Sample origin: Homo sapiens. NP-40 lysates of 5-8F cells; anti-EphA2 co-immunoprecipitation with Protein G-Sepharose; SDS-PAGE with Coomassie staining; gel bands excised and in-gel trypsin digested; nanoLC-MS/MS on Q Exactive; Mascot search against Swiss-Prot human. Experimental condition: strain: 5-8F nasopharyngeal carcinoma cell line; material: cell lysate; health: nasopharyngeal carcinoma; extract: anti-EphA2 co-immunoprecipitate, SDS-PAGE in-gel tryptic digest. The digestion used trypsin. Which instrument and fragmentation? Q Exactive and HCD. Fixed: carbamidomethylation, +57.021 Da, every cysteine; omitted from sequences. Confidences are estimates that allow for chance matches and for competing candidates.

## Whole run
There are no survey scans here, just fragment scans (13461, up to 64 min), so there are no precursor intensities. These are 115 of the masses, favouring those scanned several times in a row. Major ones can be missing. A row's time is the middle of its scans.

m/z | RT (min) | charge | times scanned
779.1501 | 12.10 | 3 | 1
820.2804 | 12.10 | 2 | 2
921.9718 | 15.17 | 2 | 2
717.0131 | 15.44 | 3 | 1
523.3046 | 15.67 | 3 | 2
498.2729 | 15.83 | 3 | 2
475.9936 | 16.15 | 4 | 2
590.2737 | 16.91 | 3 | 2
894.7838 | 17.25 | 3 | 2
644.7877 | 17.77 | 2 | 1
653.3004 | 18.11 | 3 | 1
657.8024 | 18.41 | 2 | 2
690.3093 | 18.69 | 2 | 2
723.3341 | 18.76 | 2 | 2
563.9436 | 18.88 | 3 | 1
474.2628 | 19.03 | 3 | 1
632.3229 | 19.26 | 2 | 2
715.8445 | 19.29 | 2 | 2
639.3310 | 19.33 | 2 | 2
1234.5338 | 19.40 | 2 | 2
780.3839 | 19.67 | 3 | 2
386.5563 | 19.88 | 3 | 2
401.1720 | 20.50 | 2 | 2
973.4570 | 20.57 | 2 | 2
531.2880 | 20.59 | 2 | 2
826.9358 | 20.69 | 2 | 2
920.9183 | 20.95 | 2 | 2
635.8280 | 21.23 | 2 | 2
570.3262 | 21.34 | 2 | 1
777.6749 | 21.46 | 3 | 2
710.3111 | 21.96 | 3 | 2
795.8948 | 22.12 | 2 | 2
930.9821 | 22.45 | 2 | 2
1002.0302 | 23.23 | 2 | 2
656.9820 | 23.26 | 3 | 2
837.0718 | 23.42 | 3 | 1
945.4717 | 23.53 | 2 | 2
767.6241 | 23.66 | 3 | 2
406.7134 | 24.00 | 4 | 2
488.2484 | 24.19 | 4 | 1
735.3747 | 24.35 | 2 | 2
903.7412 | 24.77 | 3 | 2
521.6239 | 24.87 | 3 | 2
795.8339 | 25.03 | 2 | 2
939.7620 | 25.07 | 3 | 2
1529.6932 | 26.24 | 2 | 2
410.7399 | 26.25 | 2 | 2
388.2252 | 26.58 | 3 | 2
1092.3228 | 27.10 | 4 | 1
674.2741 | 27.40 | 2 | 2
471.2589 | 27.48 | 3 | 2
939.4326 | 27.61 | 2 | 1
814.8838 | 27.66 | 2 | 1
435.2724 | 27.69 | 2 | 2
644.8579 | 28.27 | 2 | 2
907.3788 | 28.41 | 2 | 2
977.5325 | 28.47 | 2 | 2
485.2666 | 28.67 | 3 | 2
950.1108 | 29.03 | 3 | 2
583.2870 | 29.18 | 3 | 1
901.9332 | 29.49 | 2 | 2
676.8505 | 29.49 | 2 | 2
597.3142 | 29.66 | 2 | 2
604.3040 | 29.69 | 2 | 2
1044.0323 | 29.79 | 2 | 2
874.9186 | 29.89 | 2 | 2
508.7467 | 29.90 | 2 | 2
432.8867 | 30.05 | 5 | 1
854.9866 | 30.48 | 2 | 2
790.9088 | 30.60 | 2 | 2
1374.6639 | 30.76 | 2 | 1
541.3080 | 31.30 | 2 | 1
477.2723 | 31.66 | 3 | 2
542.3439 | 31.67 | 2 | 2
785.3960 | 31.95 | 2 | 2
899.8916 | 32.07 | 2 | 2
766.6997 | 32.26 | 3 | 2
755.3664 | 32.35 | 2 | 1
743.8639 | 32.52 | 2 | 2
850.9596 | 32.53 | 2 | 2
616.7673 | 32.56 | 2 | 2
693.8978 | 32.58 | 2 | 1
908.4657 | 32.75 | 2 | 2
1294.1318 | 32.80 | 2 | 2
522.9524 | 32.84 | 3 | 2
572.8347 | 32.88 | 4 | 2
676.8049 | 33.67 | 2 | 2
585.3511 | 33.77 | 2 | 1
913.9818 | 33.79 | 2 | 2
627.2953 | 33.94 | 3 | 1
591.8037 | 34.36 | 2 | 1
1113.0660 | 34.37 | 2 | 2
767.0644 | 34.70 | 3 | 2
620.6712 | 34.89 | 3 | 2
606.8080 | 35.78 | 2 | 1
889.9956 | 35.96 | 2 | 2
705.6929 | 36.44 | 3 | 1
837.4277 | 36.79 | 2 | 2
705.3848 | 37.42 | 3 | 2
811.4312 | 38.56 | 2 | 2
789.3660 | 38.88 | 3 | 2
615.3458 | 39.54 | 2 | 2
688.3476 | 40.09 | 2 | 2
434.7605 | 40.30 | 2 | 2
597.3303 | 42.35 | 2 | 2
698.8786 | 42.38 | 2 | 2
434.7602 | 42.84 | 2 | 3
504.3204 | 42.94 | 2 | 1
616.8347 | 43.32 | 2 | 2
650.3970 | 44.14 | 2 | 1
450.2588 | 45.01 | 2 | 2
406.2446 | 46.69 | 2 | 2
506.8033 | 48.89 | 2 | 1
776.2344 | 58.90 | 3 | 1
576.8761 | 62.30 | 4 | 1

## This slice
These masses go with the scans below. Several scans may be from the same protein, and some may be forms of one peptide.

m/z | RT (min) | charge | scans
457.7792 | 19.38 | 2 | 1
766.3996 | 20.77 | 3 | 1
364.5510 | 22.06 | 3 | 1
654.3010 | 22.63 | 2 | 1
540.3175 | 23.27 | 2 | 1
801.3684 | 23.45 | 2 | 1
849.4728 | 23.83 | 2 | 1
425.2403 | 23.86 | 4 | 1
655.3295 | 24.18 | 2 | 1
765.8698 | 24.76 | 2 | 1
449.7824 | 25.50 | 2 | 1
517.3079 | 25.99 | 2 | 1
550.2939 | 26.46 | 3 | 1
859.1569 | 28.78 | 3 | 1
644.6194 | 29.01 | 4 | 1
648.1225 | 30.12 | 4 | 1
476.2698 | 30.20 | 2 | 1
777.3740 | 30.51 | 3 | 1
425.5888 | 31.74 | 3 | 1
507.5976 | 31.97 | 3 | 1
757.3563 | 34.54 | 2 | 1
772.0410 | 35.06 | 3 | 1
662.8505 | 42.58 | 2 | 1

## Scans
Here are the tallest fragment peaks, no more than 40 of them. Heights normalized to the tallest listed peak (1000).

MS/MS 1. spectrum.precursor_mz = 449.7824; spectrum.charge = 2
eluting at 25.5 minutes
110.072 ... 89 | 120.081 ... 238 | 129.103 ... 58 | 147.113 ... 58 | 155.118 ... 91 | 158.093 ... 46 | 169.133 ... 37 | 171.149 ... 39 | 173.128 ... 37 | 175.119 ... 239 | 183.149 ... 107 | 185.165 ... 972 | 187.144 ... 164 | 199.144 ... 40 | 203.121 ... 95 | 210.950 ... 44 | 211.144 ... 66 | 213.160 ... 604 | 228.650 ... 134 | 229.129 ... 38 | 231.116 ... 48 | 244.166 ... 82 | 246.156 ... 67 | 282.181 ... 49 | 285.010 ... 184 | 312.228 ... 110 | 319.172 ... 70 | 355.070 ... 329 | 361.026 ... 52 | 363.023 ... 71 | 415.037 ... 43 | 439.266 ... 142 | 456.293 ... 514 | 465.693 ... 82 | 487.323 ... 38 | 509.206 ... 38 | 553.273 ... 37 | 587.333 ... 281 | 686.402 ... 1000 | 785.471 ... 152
Identified fragments: y(1)+ at 175.119; y(2)+ at 246.156; y(4)+ at 456.293; y(4)++ at 228.650; y(5)+ at 587.333; y(6)+ at 686.402; y(7)+ at 785.471; b(2)+ at 213.160; b(3)+ at 312.228; y(1)-NH3+ at 158.093; y(2)-NH3+ at 229.129; y(4)-NH3+ at 439.266; a(2)+ at 185.165; internal VV-CO at 171.149; internal PI-CO at 183.149; internal VV at 199.144; internal VM-CO at 203.121; internal PI at 211.144; internal VM at 231.116; internal PIA at 282.181
Peptide matches:
* IVVMPIAR (99%)
Protein: Histone deacetylase 7 (HDAC7, Q8WUI4)

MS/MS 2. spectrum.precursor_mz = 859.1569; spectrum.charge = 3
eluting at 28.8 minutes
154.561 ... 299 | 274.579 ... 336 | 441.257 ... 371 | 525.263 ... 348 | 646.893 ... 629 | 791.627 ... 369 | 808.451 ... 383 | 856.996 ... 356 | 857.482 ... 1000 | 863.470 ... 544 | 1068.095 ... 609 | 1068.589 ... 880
Identified fragments: y(11)++ at 646.893; y(15)++ at 856.996; y(19)++ at 1068.095; b(4)+ at 441.257; b(8)+ at 863.470; y(19)++ M+1 at 1068.589
Peptide matches:
* VGQRPPVEPPPEPTLLALQRPQR (60%)
Protein: Histone deacetylase 7 (HDAC7, Q8WUI4), if the peptide is right

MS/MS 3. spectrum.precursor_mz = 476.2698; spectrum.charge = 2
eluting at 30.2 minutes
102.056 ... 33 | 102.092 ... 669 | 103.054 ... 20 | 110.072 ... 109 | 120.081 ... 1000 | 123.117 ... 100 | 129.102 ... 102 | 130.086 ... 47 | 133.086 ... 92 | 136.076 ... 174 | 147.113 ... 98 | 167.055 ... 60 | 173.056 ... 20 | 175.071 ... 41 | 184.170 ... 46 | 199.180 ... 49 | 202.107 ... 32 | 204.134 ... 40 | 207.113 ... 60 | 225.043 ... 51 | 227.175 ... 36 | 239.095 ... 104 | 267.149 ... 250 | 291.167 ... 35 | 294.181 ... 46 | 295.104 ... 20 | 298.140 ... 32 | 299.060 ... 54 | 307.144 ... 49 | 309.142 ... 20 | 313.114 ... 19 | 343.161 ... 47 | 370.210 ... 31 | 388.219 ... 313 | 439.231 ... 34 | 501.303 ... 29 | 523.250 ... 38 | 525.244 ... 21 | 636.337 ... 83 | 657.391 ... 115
Identified fragments: y(1)+ at 147.113; y(2)+ at 204.134; y(3)+ at 291.167; y(4)+ at 388.219; y(5)+ at 501.303; y(7)+ at 657.391; y(1)-H2O+ at 129.102; y(1)-NH3+ at 130.086; y(4)-H2O+ at 370.210; a(2)+ at 267.149; imm. F at 120.081
Peptide matches:
* FFGVIPSGK (99%)
Protein: Replication factor C subunit 1 (RFC1, P35251)

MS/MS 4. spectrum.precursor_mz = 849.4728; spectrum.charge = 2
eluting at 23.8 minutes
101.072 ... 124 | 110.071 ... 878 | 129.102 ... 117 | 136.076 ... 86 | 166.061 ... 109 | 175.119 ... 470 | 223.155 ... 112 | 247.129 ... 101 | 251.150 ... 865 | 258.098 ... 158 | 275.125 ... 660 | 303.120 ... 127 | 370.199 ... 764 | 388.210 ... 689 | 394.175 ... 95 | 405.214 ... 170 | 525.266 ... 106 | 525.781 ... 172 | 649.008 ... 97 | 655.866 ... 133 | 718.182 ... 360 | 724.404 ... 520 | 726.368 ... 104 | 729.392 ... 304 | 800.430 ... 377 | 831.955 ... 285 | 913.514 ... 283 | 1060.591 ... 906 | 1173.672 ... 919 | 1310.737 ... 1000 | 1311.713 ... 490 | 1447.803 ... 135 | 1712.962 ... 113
Identified fragments: y(1)+ at 175.119; y(6)+ at 729.392; y(7)+ at 800.430; y(8)+ at 913.514; y(9)+ at 1060.591; y(10)+ at 1173.672; y(11)+ at 1310.737; y(11)++ at 655.866; y(12)+ at 1447.803; y(12)++ at 724.404; b(2)+ at 251.150; b(3)+ at 388.210; b(4)+ at 525.266; b(3)-H2O+ at 370.199; a(2)+ at 223.155; internal HH-CO at 247.129; internal HH at 275.125; imm. Q at 101.072; imm. H at 110.071
Peptide matches:
* LHHHLFLAGLQQQR (99%)
Protein: Histone deacetylase 7 (HDAC7, Q8WUI4)

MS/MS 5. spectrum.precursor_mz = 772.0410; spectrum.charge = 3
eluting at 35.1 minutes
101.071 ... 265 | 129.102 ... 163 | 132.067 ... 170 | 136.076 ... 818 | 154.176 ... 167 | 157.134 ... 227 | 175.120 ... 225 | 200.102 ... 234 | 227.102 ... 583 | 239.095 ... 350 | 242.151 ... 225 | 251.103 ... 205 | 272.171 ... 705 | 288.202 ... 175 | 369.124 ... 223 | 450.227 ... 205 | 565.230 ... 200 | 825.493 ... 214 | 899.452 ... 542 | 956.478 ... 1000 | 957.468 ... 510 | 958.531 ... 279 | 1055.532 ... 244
Identified fragments: y(1)+ at 175.120; y(2)+ at 288.202; y(7)+ at 899.452; y(7)++ at 450.227; y(8)+ at 956.478; y(9)+ at 1055.532; imm. Q at 101.071
Peptide matches:
* LSMDTPM[+15.9949]PELQVGPQEQELR (45%)
* LSM[+15.9949]DTPMPELQVGPQEQELR (45%)
Protein: Histone deacetylase 7 (HDAC7, Q8WUI4)

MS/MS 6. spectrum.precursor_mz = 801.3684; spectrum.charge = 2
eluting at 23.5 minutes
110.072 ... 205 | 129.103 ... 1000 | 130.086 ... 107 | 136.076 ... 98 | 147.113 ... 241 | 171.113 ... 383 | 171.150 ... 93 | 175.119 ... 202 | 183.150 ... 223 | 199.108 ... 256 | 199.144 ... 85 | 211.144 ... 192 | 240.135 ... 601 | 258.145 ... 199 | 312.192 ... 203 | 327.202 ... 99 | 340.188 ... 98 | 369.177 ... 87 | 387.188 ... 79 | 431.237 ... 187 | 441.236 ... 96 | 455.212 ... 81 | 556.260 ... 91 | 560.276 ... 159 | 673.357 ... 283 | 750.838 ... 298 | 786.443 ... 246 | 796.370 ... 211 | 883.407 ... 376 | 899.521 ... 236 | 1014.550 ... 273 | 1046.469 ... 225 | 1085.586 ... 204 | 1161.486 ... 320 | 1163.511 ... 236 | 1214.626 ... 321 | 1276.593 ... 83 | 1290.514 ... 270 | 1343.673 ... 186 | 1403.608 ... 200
Identified fragments: y(1)+ at 147.113; y(6)+ at 796.370; y(7)+ at 883.407; y(8)+ at 1046.469; y(9)+ at 1161.486; y(11)+ at 1403.608; y(12)++ at 750.838; b(2)+ at 199.108; b(3)+ at 312.192; b(4)+ at 441.236; b(5)+ at 556.260; y(1)-H2O+ at 129.103; y(1)-NH3+ at 130.086; a(2)+ at 171.113; internal PLE at 340.188; internal PLED at 455.212; imm. Y at 136.076
Peptide matches:
* TPLEDYSGECFRK (99%)
Protein: Probable ATP-dependent RNA helicase DHX37 (DHX37, Q8IY37)
Probable second peptide in the scan: EKEEADLLLEQQR [z=2] - y(1)+ at 175.119; b(2)+ at 258.145; b(3)+ at 387.188; y(3)+ at 431.237; y(4)+ at 560.276; y(5)+ at 673.357; y(6)+ at 786.443; y(8)+ at 1014.550; y(9)+ at 1085.586; y(10)+ at 1214.626; y(11)+ at 1343.673

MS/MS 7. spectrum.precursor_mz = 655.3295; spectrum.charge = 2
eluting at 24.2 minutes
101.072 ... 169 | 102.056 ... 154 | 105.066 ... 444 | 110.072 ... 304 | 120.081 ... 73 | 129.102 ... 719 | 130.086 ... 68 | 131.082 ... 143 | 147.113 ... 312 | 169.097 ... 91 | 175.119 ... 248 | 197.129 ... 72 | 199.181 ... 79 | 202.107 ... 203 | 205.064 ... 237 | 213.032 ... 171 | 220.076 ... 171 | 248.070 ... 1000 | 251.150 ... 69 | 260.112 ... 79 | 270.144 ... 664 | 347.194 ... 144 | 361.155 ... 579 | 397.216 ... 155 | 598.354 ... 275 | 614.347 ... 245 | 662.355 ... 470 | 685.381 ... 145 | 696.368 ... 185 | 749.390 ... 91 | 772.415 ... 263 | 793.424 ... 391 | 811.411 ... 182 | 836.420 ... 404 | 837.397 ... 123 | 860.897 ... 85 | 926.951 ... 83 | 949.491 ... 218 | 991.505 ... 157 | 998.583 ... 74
Identified fragments: y(1)+ at 147.113; y(6)+ at 662.355; y(7)+ at 749.390; y(8)+ at 836.420; b(2)+ at 248.070; b(3)+ at 361.155; y(1)-H2O+ at 129.102; y(1)-NH3+ at 130.086; y(6)-CH4SO+ at 598.354; y(10)-CH4SO+ at 998.583; a(2)+ at 220.076
Peptide matches:
* SCLLSSPGTM[+15.9949]LK (98%)
Protein: Probable ATP-dependent RNA helicase DHX37 (DHX37, Q8IY37)

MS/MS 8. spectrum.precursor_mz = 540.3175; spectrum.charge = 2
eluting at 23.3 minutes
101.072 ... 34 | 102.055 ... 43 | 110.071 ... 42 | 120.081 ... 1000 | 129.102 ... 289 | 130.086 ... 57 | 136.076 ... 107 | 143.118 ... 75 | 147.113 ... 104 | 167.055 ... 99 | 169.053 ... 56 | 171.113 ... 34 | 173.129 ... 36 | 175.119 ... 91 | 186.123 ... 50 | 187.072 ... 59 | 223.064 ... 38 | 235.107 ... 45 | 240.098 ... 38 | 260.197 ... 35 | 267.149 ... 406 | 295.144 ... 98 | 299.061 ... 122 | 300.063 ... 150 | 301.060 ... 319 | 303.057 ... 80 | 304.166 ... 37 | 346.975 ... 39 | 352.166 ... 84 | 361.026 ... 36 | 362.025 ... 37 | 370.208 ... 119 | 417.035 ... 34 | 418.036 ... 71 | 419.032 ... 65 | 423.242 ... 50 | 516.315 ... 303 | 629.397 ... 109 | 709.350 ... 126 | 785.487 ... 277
Against scan 3, the neutral mass is about 128.10 Da heavier. Shared peaks include scan 3's y(1)+. Moved by the same mass: that scan's y(4)+ to 516.315 (y(5)+ here), y(5)+ to 629.397 (y(6)+ here), y(7)+ to 785.487 (y(8)+ here).
Identified fragments: y(1)+ at 147.113; y(5)+ at 516.315; y(6)+ at 629.397; y(8)+ at 785.487; b(2)+ at 295.144; b(3)+ at 352.166; y(1)-H2O+ at 129.102; y(1)-NH3+ at 130.086; a(2)+ at 267.149; internal GK at 186.123; internal FGV at 304.166; internal PSGK at 370.208; imm. F at 120.081
Peptide matches:
* FFGVIPSGKK (99%)
Protein: Replication factor C subunit 1 (RFC1, P35251)

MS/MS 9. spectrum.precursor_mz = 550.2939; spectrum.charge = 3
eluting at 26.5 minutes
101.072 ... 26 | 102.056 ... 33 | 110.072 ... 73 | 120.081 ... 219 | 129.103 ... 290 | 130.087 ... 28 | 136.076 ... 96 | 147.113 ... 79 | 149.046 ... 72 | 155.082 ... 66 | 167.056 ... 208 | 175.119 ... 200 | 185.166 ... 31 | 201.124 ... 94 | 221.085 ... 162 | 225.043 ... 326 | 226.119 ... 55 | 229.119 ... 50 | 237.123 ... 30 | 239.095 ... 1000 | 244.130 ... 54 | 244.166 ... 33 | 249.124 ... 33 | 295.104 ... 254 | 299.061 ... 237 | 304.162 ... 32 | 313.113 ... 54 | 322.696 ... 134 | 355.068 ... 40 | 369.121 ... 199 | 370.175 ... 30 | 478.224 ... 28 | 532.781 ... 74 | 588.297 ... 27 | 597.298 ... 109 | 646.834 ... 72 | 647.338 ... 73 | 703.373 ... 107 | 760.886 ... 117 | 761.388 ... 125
Identified fragments: y(1)+ at 175.119; y(5)++ at 322.696; y(9)++ at 532.781; y(10)++ at 597.298; y(11)++ at 646.834; y(12)++ at 703.373; y(13)++ at 760.886; b(2)+ at 244.130; y(10)-H2O++ at 588.297; b(2)-H2O+ at 226.119; imm. E at 102.056; imm. F at 120.081; y(11)++ M+1 at 647.338; y(13)++ M+1 at 761.388
Peptide matches:
* KDLVEGFTDAEIRR (99%)
Protein: Chromodomain-helicase-DNA-binding protein 2 (CHD2, O14647)

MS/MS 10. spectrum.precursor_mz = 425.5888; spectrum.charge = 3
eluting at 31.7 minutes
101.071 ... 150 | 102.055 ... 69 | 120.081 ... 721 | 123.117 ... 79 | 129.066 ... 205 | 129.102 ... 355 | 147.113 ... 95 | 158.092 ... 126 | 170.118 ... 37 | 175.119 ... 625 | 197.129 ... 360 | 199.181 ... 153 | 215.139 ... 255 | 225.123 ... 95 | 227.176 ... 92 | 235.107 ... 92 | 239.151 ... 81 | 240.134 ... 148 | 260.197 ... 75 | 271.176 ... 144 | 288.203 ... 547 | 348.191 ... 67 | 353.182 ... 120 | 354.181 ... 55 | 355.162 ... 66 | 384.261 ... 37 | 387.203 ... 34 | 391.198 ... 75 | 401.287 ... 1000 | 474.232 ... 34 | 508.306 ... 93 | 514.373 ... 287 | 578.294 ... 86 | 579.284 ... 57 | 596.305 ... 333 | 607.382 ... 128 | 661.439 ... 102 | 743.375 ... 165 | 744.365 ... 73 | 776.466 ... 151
Identified fragments: y(1)+ at 175.119; y(2)+ at 288.203; y(3)+ at 401.287; y(4)+ at 514.373; y(5)+ at 661.439; y(6)+ at 776.466; y(1)-NH3+ at 158.092; y(2)-NH3+ at 271.176; y(3)-NH3+ at 384.261; b(2)-H2O+ at 225.123; b(3)-H2O+ at 353.182; b(5)-H2O+ at 596.305; b(6)-H2O+ at 743.375; a(1)+ at 102.055; a(2)+ at 215.139; internal LL-CO at 199.181; internal LL at 227.176; internal KDF at 391.198; imm. Q at 101.071; imm. F at 120.081
Peptide matches:
* EIQKDFLLLR (99%)
Protein: Probable ATP-dependent RNA helicase DHX37 (DHX37, Q8IY37)

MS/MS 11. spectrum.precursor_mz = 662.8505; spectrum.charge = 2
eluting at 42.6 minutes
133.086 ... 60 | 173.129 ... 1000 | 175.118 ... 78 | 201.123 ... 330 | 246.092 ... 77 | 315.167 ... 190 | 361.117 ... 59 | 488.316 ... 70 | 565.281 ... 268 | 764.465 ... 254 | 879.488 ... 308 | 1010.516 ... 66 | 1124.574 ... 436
Identified fragments: y(1)+ at 175.118; y(4)+ at 488.316; y(6)+ at 764.465; y(7)+ at 879.488; y(9)+ at 1124.574; b(2)+ at 201.123; b(3)+ at 315.167; a(2)+ at 173.129; internal NM at 246.092; internal NMD at 361.117
Peptide matches:
* TVNMDYLSLLR (99%)
Protein: Replication factor C subunit 1 (RFC1, P35251)

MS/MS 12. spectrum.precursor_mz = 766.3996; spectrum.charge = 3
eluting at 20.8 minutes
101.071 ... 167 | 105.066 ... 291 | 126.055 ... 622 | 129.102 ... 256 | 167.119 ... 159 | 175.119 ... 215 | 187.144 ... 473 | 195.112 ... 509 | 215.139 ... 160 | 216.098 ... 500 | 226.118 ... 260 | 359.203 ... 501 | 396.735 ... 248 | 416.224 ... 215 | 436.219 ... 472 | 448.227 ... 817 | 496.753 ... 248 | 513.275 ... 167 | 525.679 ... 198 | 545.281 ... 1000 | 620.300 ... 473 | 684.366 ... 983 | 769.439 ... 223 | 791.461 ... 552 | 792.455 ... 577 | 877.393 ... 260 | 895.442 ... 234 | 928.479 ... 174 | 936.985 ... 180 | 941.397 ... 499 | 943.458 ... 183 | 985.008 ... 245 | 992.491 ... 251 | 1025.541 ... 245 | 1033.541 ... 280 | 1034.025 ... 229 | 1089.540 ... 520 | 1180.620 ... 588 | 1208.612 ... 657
Identified fragments: y(1)+ at 175.119; y(8)+ at 895.442; y(8)++ at 448.227; y(9)+ at 992.491; y(9)++ at 496.753; y(10)+ at 1089.540; y(10)++ at 545.281; b(6)+ at 684.366; b(12)+ at 1208.612; y(8)-CH4SO++ at 416.224; imm. Q at 101.071
Peptide matches:
* TRSEPLPPSATAPPPPGPM[+15.9949]QPR (60%)
Protein: Histone deacetylase 7 (HDAC7, Q8WUI4), if the peptide is right

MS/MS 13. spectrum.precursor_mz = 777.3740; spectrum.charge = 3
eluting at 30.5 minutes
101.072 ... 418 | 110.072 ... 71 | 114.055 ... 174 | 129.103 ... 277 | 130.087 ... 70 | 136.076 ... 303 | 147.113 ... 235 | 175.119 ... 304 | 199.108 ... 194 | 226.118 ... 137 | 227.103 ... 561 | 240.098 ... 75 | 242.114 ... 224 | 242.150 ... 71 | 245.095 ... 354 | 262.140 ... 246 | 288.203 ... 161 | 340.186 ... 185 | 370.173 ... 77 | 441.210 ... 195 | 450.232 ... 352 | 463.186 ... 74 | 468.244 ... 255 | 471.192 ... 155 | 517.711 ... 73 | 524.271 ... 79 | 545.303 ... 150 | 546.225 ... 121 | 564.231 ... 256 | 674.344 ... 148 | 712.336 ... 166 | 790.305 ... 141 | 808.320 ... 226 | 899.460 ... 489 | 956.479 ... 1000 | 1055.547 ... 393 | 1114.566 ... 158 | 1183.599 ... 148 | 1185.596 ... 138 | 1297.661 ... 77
Identified fragments: y(1)+ at 175.119; y(2)+ at 288.203; y(4)+ at 545.303; y(5)+ at 674.344; y(7)+ at 899.460; y(7)++ at 450.232; y(8)+ at 956.479; y(9)+ at 1055.547; y(10)+ at 1183.599; b(4)+ at 463.186; b(5)+ at 564.231; b(7)+ at 808.320; b(5)-H2O+ at 546.225; b(7)-H2O+ at 790.305; internal TP at 199.108; internal PQ at 226.118; internal PE at 227.103; internal LQ at 242.150; internal PM[+15.9949] at 245.095; internal PEL at 340.186; internal PELQ at 468.244; internal PM[+15.9949]PE at 471.192; internal PM[+15.9949]PELQ at 712.336; imm. Q at 101.072
Peptide matches:
* LSM[+15.9949]DTPM[+15.9949]PELQVGPQEQELR (99%)
Protein: Histone deacetylase 7 (HDAC7, Q8WUI4)

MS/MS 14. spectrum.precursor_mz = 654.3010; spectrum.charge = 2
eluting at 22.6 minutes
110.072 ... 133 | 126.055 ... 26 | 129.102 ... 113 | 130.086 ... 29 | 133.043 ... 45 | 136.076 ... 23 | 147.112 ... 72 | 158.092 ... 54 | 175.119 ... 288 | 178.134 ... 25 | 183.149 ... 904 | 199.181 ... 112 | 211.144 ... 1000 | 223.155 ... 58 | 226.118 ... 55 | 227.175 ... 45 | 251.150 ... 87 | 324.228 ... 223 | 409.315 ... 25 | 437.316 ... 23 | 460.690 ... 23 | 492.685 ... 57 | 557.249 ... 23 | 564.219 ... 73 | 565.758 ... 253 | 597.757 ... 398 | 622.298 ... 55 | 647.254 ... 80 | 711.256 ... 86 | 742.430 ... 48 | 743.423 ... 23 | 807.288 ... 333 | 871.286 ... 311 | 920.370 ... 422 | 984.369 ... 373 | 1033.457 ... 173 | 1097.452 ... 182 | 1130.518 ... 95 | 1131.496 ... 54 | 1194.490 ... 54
Identified fragments: y(1)+ at 175.119; y(4)+ at 564.219; y(5)+ at 711.256; y(6)+ at 871.286; y(7)+ at 984.369; y(7)++ at 492.685; y(8)+ at 1097.452; y(9)++ at 597.757; b(2)+ at 211.144; b(3)+ at 324.228; b(4)+ at 437.316; y(1)-NH3+ at 158.092; y(5)-CH4SO+ at 647.254; y(6)-CH4SO+ at 807.288; y(7)-CH4SO+ at 920.370; y(7)-CH4SO++ at 460.690; y(8)-CH4SO+ at 1033.457; y(9)-CH4SO++ at 565.758; a(2)+ at 183.149; a(4)+ at 409.315; prec-CH4SO++ at 622.298; internal II-CO at 199.181; internal II at 227.175; imm. C(cam) at 133.043
Peptide matches:
* IPIICM[+15.9949]CNDR (99%)
Protein: Replication factor C subunit 1 (RFC1, P35251)

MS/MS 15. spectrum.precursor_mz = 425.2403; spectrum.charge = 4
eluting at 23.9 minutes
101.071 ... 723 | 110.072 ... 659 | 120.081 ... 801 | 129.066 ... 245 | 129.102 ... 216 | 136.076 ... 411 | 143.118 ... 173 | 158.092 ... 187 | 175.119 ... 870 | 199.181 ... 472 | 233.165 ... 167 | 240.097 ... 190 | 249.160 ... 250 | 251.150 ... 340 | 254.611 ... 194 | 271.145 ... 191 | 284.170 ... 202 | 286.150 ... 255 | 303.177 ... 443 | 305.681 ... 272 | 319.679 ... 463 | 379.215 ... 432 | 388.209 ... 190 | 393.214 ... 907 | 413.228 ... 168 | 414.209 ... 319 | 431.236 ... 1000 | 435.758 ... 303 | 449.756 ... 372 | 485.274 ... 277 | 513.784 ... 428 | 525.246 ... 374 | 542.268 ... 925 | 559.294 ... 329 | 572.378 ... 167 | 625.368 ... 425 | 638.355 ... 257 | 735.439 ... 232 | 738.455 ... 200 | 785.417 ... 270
Same neutral mass as scan 4, in a different charge state and at about the same time. Recurring here: that scan's b(2)+, b(3)+ and y(1)+.
Identified fragments: y(1)+ at 175.119; y(2)+ at 303.177; y(3)+ at 431.236; y(4)+ at 559.294; b(2)+ at 251.150; b(3)+ at 388.209; b(5)+ at 638.355; b(5)++ at 319.679; b(6)+ at 785.417; b(6)++ at 393.214; b(7)++ at 449.756; b(8)++ at 485.274; b(9)++ at 513.784; y(1)-NH3+ at 158.092; y(2)-NH3+ at 286.150; y(3)-H2O+ at 413.228; y(3)-NH3+ at 414.209; y(4)-NH3+ at 542.268; internal AG at 129.066; imm. Q at 101.071; imm. H at 110.072; imm. F at 120.081
Peptide matches:
* LHHHLFLAGLQQQR (99%)
Protein: Histone deacetylase 7 (HDAC7, Q8WUI4)

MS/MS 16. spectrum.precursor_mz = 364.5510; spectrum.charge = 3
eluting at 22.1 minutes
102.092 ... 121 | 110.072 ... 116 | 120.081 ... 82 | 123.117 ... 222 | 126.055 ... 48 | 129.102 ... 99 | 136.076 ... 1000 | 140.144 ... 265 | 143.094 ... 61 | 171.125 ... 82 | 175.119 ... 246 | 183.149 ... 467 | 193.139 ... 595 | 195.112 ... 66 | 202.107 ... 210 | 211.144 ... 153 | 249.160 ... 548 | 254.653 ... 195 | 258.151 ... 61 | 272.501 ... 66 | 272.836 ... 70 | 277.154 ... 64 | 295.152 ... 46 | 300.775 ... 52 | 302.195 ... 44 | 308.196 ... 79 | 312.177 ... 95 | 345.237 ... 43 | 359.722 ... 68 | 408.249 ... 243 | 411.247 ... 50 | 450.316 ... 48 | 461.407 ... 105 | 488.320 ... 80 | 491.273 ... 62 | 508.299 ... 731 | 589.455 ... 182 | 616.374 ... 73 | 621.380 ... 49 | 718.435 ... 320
Identified fragments: y(1)+ at 175.119; y(2)+ at 312.177; y(3)+ at 411.247; y(4)+ at 508.299; y(4)++ at 254.653; y(5)+ at 621.380; y(6)+ at 718.435; y(6)++ at 359.722; y(7)++ at 408.249; y(7)+++ at 272.501; b(2)+ at 277.154; y(2)-NH3+ at 295.152; y(4)-NH3+ at 491.273; a(2)+ at 249.160; internal IP-CO at 183.149; internal PP at 195.112; internal IP at 211.144; internal IPP at 308.196; imm. H at 110.072; imm. Y at 136.076
Peptide matches:
* YIPPIPVHR (99%)
Protein: General transcription factor 3C polypeptide 1 (GTF3C1, Q12789)

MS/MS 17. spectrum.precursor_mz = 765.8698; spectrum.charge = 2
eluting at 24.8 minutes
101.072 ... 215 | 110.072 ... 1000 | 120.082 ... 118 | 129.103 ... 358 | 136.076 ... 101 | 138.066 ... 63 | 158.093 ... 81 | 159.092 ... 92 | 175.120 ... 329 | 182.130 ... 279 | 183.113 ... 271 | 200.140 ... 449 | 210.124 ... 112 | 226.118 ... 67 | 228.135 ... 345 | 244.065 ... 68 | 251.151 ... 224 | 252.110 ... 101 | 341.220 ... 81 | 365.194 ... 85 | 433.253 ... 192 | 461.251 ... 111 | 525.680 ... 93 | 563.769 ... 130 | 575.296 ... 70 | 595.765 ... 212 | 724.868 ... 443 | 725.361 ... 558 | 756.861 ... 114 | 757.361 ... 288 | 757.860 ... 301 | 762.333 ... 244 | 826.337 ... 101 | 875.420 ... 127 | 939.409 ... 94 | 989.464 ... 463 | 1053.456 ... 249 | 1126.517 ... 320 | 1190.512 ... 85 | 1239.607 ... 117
Identified fragments: y(1)+ at 175.120; y(6)+ at 826.337; y(7)+ at 939.409; y(8)+ at 1053.456; y(9)+ at 1190.512; y(9)++ at 595.765; b(2)+ at 228.135; b(3)+ at 341.220; y(1)-NH3+ at 158.093; y(6)-CH4SO+ at 762.333; y(7)-CH4SO+ at 875.420; y(8)-CH4SO+ at 989.464; y(9)-CH4SO+ at 1126.517; y(9)-CH4SO++ at 563.769; y(10)-CH4SO+ at 1239.607; b(2)-H2O+ at 210.124; b(4)-NH3+ at 461.251; b(5)-NH3+ at 575.296; a(1)+ at 101.072; a(2)+ at 200.140; prec-H2O++ at 756.861; prec-NH3++ at 757.361; internal LH at 251.151; internal HN at 252.110; internal LHN at 365.194; imm. H at 110.072; imm. W at 159.092; prec-NH3++ M+1 at 757.860
Peptide matches:
* QVLHNLSM[+15.9949]WCAR (99%)
Protein: Replication factor C subunit 1 (RFC1, P35251)

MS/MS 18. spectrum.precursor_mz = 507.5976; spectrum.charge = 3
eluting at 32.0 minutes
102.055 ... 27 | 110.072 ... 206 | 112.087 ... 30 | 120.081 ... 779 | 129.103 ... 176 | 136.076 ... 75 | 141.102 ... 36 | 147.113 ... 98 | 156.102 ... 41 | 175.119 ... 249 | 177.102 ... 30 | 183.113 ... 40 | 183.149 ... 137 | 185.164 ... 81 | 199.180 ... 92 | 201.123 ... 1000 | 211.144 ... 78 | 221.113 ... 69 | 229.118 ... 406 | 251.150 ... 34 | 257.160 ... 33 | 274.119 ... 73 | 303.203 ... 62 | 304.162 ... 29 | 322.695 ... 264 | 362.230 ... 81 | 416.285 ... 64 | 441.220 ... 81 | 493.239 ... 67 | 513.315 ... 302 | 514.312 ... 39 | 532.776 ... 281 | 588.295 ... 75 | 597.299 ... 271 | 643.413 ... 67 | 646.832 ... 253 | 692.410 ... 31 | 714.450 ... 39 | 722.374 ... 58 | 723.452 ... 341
Against scan 9, the neutral mass is about 128.09 Da lighter. The peaks in common include that scan's y(1)+, y(5)++, y(9)++, y(10)++ and y(11)++.
Identified fragments: y(1)+ at 175.119; y(5)++ at 322.695; y(9)++ at 532.776; y(10)++ at 597.299; y(11)++ at 646.832; b(2)+ at 229.118; y(10)-H2O++ at 588.295; a(2)+ at 201.123; imm. E at 102.055; imm. R-NH3 at 112.087; imm. F at 120.081
Peptide matches:
* DLVEGFTDAEIRR (90%)
Protein: Chromodomain-helicase-DNA-binding protein 2 (CHD2, O14647)

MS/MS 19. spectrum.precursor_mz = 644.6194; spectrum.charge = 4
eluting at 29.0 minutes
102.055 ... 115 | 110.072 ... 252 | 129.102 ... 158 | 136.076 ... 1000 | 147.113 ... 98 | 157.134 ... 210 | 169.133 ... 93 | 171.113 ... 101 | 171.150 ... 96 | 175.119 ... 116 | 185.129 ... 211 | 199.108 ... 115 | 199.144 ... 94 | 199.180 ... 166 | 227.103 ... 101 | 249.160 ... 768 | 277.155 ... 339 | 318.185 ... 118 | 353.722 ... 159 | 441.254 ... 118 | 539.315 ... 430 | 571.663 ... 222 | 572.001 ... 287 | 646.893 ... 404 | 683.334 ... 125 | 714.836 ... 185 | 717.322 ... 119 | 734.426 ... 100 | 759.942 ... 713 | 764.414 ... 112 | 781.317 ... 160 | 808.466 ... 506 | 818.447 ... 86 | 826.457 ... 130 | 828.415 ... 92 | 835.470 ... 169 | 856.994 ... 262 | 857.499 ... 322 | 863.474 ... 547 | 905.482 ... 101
Identified fragments: y(1)+ at 175.119; y(11)++ at 646.893; y(13)++ at 759.942; y(14)++ at 808.466; y(14)+++ at 539.315; y(15)++ at 856.994; y(15)+++ at 571.663; b(4)+ at 441.254; b(6)++ at 318.185; b(7)+ at 734.426; b(8)+ at 863.474; a(2)+ at 129.102; imm. E at 102.055; y(15)+++ M+1 at 572.001; y(15)++ M+1 at 857.499
Peptide matches:
* VGQRPPVEPPPEPTLLALQRPQR (90%)
Protein: Histone deacetylase 7 (HDAC7, Q8WUI4)

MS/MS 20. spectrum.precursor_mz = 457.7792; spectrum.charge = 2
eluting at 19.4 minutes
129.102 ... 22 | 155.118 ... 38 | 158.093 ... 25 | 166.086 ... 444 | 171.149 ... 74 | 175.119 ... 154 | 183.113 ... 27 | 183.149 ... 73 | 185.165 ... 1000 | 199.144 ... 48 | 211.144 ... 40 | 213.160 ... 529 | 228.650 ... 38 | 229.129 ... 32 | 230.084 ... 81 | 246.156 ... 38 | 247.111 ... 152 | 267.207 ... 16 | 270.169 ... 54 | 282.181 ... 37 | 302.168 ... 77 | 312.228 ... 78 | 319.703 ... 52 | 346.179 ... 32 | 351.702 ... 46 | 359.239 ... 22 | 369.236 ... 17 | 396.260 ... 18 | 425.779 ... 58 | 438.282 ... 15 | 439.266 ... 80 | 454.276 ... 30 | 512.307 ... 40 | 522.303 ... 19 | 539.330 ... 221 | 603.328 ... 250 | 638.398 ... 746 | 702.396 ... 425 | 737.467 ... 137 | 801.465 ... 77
Compared with scan 1, the neutral mass is about 15.99 Da heavier. Recurring here: scan 1's b(2)+, b(3)+, y(1)+, y(2)+ and y(4)++. Moved by the same mass: scan 1's y(5)+ to 603.328, y(6)+ to 702.396, y(7)+ to 801.465.
Identified fragments: y(1)+ at 175.119; y(2)+ at 246.156; y(3)+ at 359.239; y(4)++ at 228.650; y(5)+ at 603.328; y(5)++ at 302.168; y(6)+ at 702.396; y(6)++ at 351.702; y(7)+ at 801.465; b(2)+ at 213.160; b(3)+ at 312.228; y(1)-NH3+ at 158.093; y(2)-NH3+ at 229.129; y(4)-H2O+ at 438.282; y(4)-NH3+ at 439.266; y(5)-CH4SO+ at 539.330; y(5)-CH4SO++ at 270.169; y(6)-CH4SO+ at 638.398; y(6)-CH4SO++ at 319.703; y(7)-CH4SO+ at 737.467; a(2)+ at 185.165; prec-CH4SO++ at 425.779; internal VV-CO at 171.149; internal PI-CO at 183.149; internal VV at 199.144; internal PI at 211.144; internal VM[+15.9949] at 247.111; internal PIA at 282.181; internal VVM[+15.9949] at 346.179
Peptide matches:
* IVVM[+15.9949]PIAR (99%)
Protein: Histone deacetylase 7 (HDAC7, Q8WUI4)

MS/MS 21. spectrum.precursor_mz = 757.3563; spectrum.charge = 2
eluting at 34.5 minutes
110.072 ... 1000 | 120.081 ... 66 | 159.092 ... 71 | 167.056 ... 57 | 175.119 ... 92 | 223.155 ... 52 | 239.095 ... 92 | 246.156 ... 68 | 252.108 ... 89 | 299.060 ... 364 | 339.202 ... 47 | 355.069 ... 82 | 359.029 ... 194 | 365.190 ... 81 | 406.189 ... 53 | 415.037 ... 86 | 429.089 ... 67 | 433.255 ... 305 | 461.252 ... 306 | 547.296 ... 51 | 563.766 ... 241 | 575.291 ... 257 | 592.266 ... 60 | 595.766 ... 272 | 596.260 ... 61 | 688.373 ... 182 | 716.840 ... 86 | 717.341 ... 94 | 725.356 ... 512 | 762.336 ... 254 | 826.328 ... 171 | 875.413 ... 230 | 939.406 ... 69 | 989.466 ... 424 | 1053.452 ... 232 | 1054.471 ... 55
Relative to scan 17, this peptide measures about 17.03 Da lighter. Shared peaks include that scan's y(1)+, y(6)+, y(7)+, y(8)+ and y(9)++.
Identified fragments: y(1)+ at 175.119; y(2)+ at 246.156; y(3)+ at 406.189; y(4)+ at 592.266; y(6)+ at 826.328; y(7)+ at 939.406; y(8)+ at 1053.452; y(9)++ at 595.766; b(4)+ at 461.252; b(5)+ at 575.291; b(6)+ at 688.373; y(6)-CH4SO+ at 762.336; y(7)-CH4SO+ at 875.413; y(8)-CH4SO+ at 989.466; y(9)-CH4SO++ at 563.766; a(4)+ at 433.255; a(5)+ at 547.296; prec-CH4SO++ at 725.356; internal HN at 252.108; internal LHN at 365.190; imm. H at 110.072; imm. W at 159.092
Peptide matches:
* [-17.0265]-QVLHNLSM[+15.9949]WCAR (99%)
Protein: Replication factor C subunit 1 (RFC1, P35251)

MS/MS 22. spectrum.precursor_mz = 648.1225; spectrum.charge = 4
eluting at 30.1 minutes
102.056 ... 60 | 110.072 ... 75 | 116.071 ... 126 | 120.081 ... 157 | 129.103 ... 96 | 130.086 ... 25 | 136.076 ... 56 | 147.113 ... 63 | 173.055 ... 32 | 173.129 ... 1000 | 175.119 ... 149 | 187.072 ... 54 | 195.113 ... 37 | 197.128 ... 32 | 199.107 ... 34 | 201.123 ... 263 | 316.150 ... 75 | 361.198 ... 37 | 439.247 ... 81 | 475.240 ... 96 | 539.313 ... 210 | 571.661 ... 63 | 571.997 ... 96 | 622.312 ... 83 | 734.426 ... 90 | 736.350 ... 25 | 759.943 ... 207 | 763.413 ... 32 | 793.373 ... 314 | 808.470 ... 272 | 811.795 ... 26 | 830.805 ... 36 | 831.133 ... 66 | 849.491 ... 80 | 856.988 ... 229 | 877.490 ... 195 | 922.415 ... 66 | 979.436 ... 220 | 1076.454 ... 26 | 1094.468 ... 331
Identified fragments: y(1)+ at 175.119; y(13)++ at 759.943; y(14)++ at 808.470; y(14)+++ at 539.313; y(15)++ at 856.988; y(15)+++ at 571.661; y(21)+++ at 811.795; y(22)+++ at 830.805; b(7)+ at 734.426; b(8)+ at 877.490; b(8)++ at 439.247; a(2)+ at 129.103; a(8)+ at 849.491; imm. E at 102.056; y(15)+++ M+1 at 571.997; y(22)+++ M+1 at 831.133
Peptide matches:
* VGQRPPVE[+14.0157]PPPEPTLLALQRPQR (40%)
Protein: Histone deacetylase 7 (HDAC7, Q8WUI4), if the peptide is right

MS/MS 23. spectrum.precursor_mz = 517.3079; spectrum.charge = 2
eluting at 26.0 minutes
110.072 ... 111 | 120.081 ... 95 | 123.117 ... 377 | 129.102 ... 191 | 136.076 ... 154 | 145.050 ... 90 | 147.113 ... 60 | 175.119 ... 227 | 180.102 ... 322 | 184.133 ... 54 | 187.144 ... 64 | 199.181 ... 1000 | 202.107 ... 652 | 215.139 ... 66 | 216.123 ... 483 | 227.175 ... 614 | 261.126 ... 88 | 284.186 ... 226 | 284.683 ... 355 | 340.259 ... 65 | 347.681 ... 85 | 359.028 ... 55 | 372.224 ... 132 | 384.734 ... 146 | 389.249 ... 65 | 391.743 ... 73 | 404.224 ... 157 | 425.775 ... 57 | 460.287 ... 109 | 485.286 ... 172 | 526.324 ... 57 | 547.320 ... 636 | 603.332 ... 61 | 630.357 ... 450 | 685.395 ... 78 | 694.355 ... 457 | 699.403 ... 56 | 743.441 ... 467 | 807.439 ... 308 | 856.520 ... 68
Identified fragments: y(1)+ at 175.119; y(3)+ at 389.249; y(4)+ at 460.287; y(5)+ at 547.320; y(6)+ at 694.355; y(6)++ at 347.681; y(7)+ at 807.439; y(7)++ at 404.224; b(2)+ at 227.175; b(3)+ at 340.259; y(3)-NH3+ at 372.224; y(6)-CH4SO+ at 630.357; y(7)-CH4SO+ at 743.441; y(8)-CH4SO+ at 856.520; a(2)+ at 199.181; internal TL-CO at 187.144; internal TL at 215.139; internal IM[+15.9949] at 261.126
Peptide matches:
* LLIM[+15.9949]SATLR (99%)
Protein: Probable ATP-dependent RNA helicase DHX37 (DHX37, Q8IY37)

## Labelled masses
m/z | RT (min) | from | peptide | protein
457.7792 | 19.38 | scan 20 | IVVM[+15.9949]PIAR | HDAC7
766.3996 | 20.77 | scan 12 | TRSEPLPPSATAPPPPGPM[+15.9949]QPR (uncertain) | HDAC7, if the peptide is right
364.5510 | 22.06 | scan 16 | YIPPIPVHR | GTF3C1
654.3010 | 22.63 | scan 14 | IPIICM[+15.9949]CNDR | RFC1
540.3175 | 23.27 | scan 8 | FFGVIPSGKK | RFC1
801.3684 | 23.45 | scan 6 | TPLEDYSGECFRK | DHX37
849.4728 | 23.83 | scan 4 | LHHHLFLAGLQQQR | HDAC7
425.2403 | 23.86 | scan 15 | LHHHLFLAGLQQQR | HDAC7
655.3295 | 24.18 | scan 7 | SCLLSSPGTM[+15.9949]LK | DHX37
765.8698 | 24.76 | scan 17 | QVLHNLSM[+15.9949]WCAR | RFC1
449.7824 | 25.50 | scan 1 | IVVMPIAR | HDAC7
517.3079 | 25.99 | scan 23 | LLIM[+15.9949]SATLR | DHX37
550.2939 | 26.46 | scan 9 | KDLVEGFTDAEIRR | CHD2
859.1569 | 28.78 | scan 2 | VGQRPPVEPPPEPTLLALQRPQR (uncertain) | HDAC7, if the peptide is right
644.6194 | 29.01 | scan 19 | VGQRPPVEPPPEPTLLALQRPQR | HDAC7
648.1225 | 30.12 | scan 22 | VGQRPPVE[+14.0157]PPPEPTLLALQRPQR (only a guess) | HDAC7, if the peptide is right
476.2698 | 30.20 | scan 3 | FFGVIPSGK | RFC1
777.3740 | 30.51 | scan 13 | LSM[+15.9949]DTPM[+15.9949]PELQVGPQEQELR | HDAC7
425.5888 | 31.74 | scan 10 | EIQKDFLLLR | DHX37
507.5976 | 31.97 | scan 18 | DLVEGFTDAEIRR | CHD2
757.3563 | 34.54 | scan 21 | [-17.0265]-QVLHNLSM[+15.9949]WCAR | RFC1
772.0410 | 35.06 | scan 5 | LSMDTPM[+15.9949]PELQVGPQEQELR (site uncertain) | HDAC7
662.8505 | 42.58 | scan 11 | TVNMDYLSLLR | RFC1

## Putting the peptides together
- Scans 1, 4, 5, 13, 15, 19 and 20: 4 peptides of Histone deacetylase 7 (HDAC7, Q8WUI4). These scans cover residues 5-41, 48-67 and 780-787 of its 952 residues. Scans 2, 12 and 22 may belong here too.
- Scans 3, 8, 11, 14, 17 and 21: 5 peptides of Replication factor C subunit 1 (RFC1, P35251). These scans cover residues 6-15, 746-755, 813-824 and 993-1003 of its 1148 residues.
- Scans 6, 7, 10 and 23: 4 peptides of Probable ATP-dependent RNA helicase DHX37 (DHX37, Q8IY37). These scans cover residues 356-365, 404-412, 447-459 and 1082-1093 of its 1157 residues.
- Scans 9 and 18: 2 peptides of Chromodomain-helicase-DNA-binding protein 2 (CHD2, O14647). These scans cover residues 1125-1138 of its 1828 residues.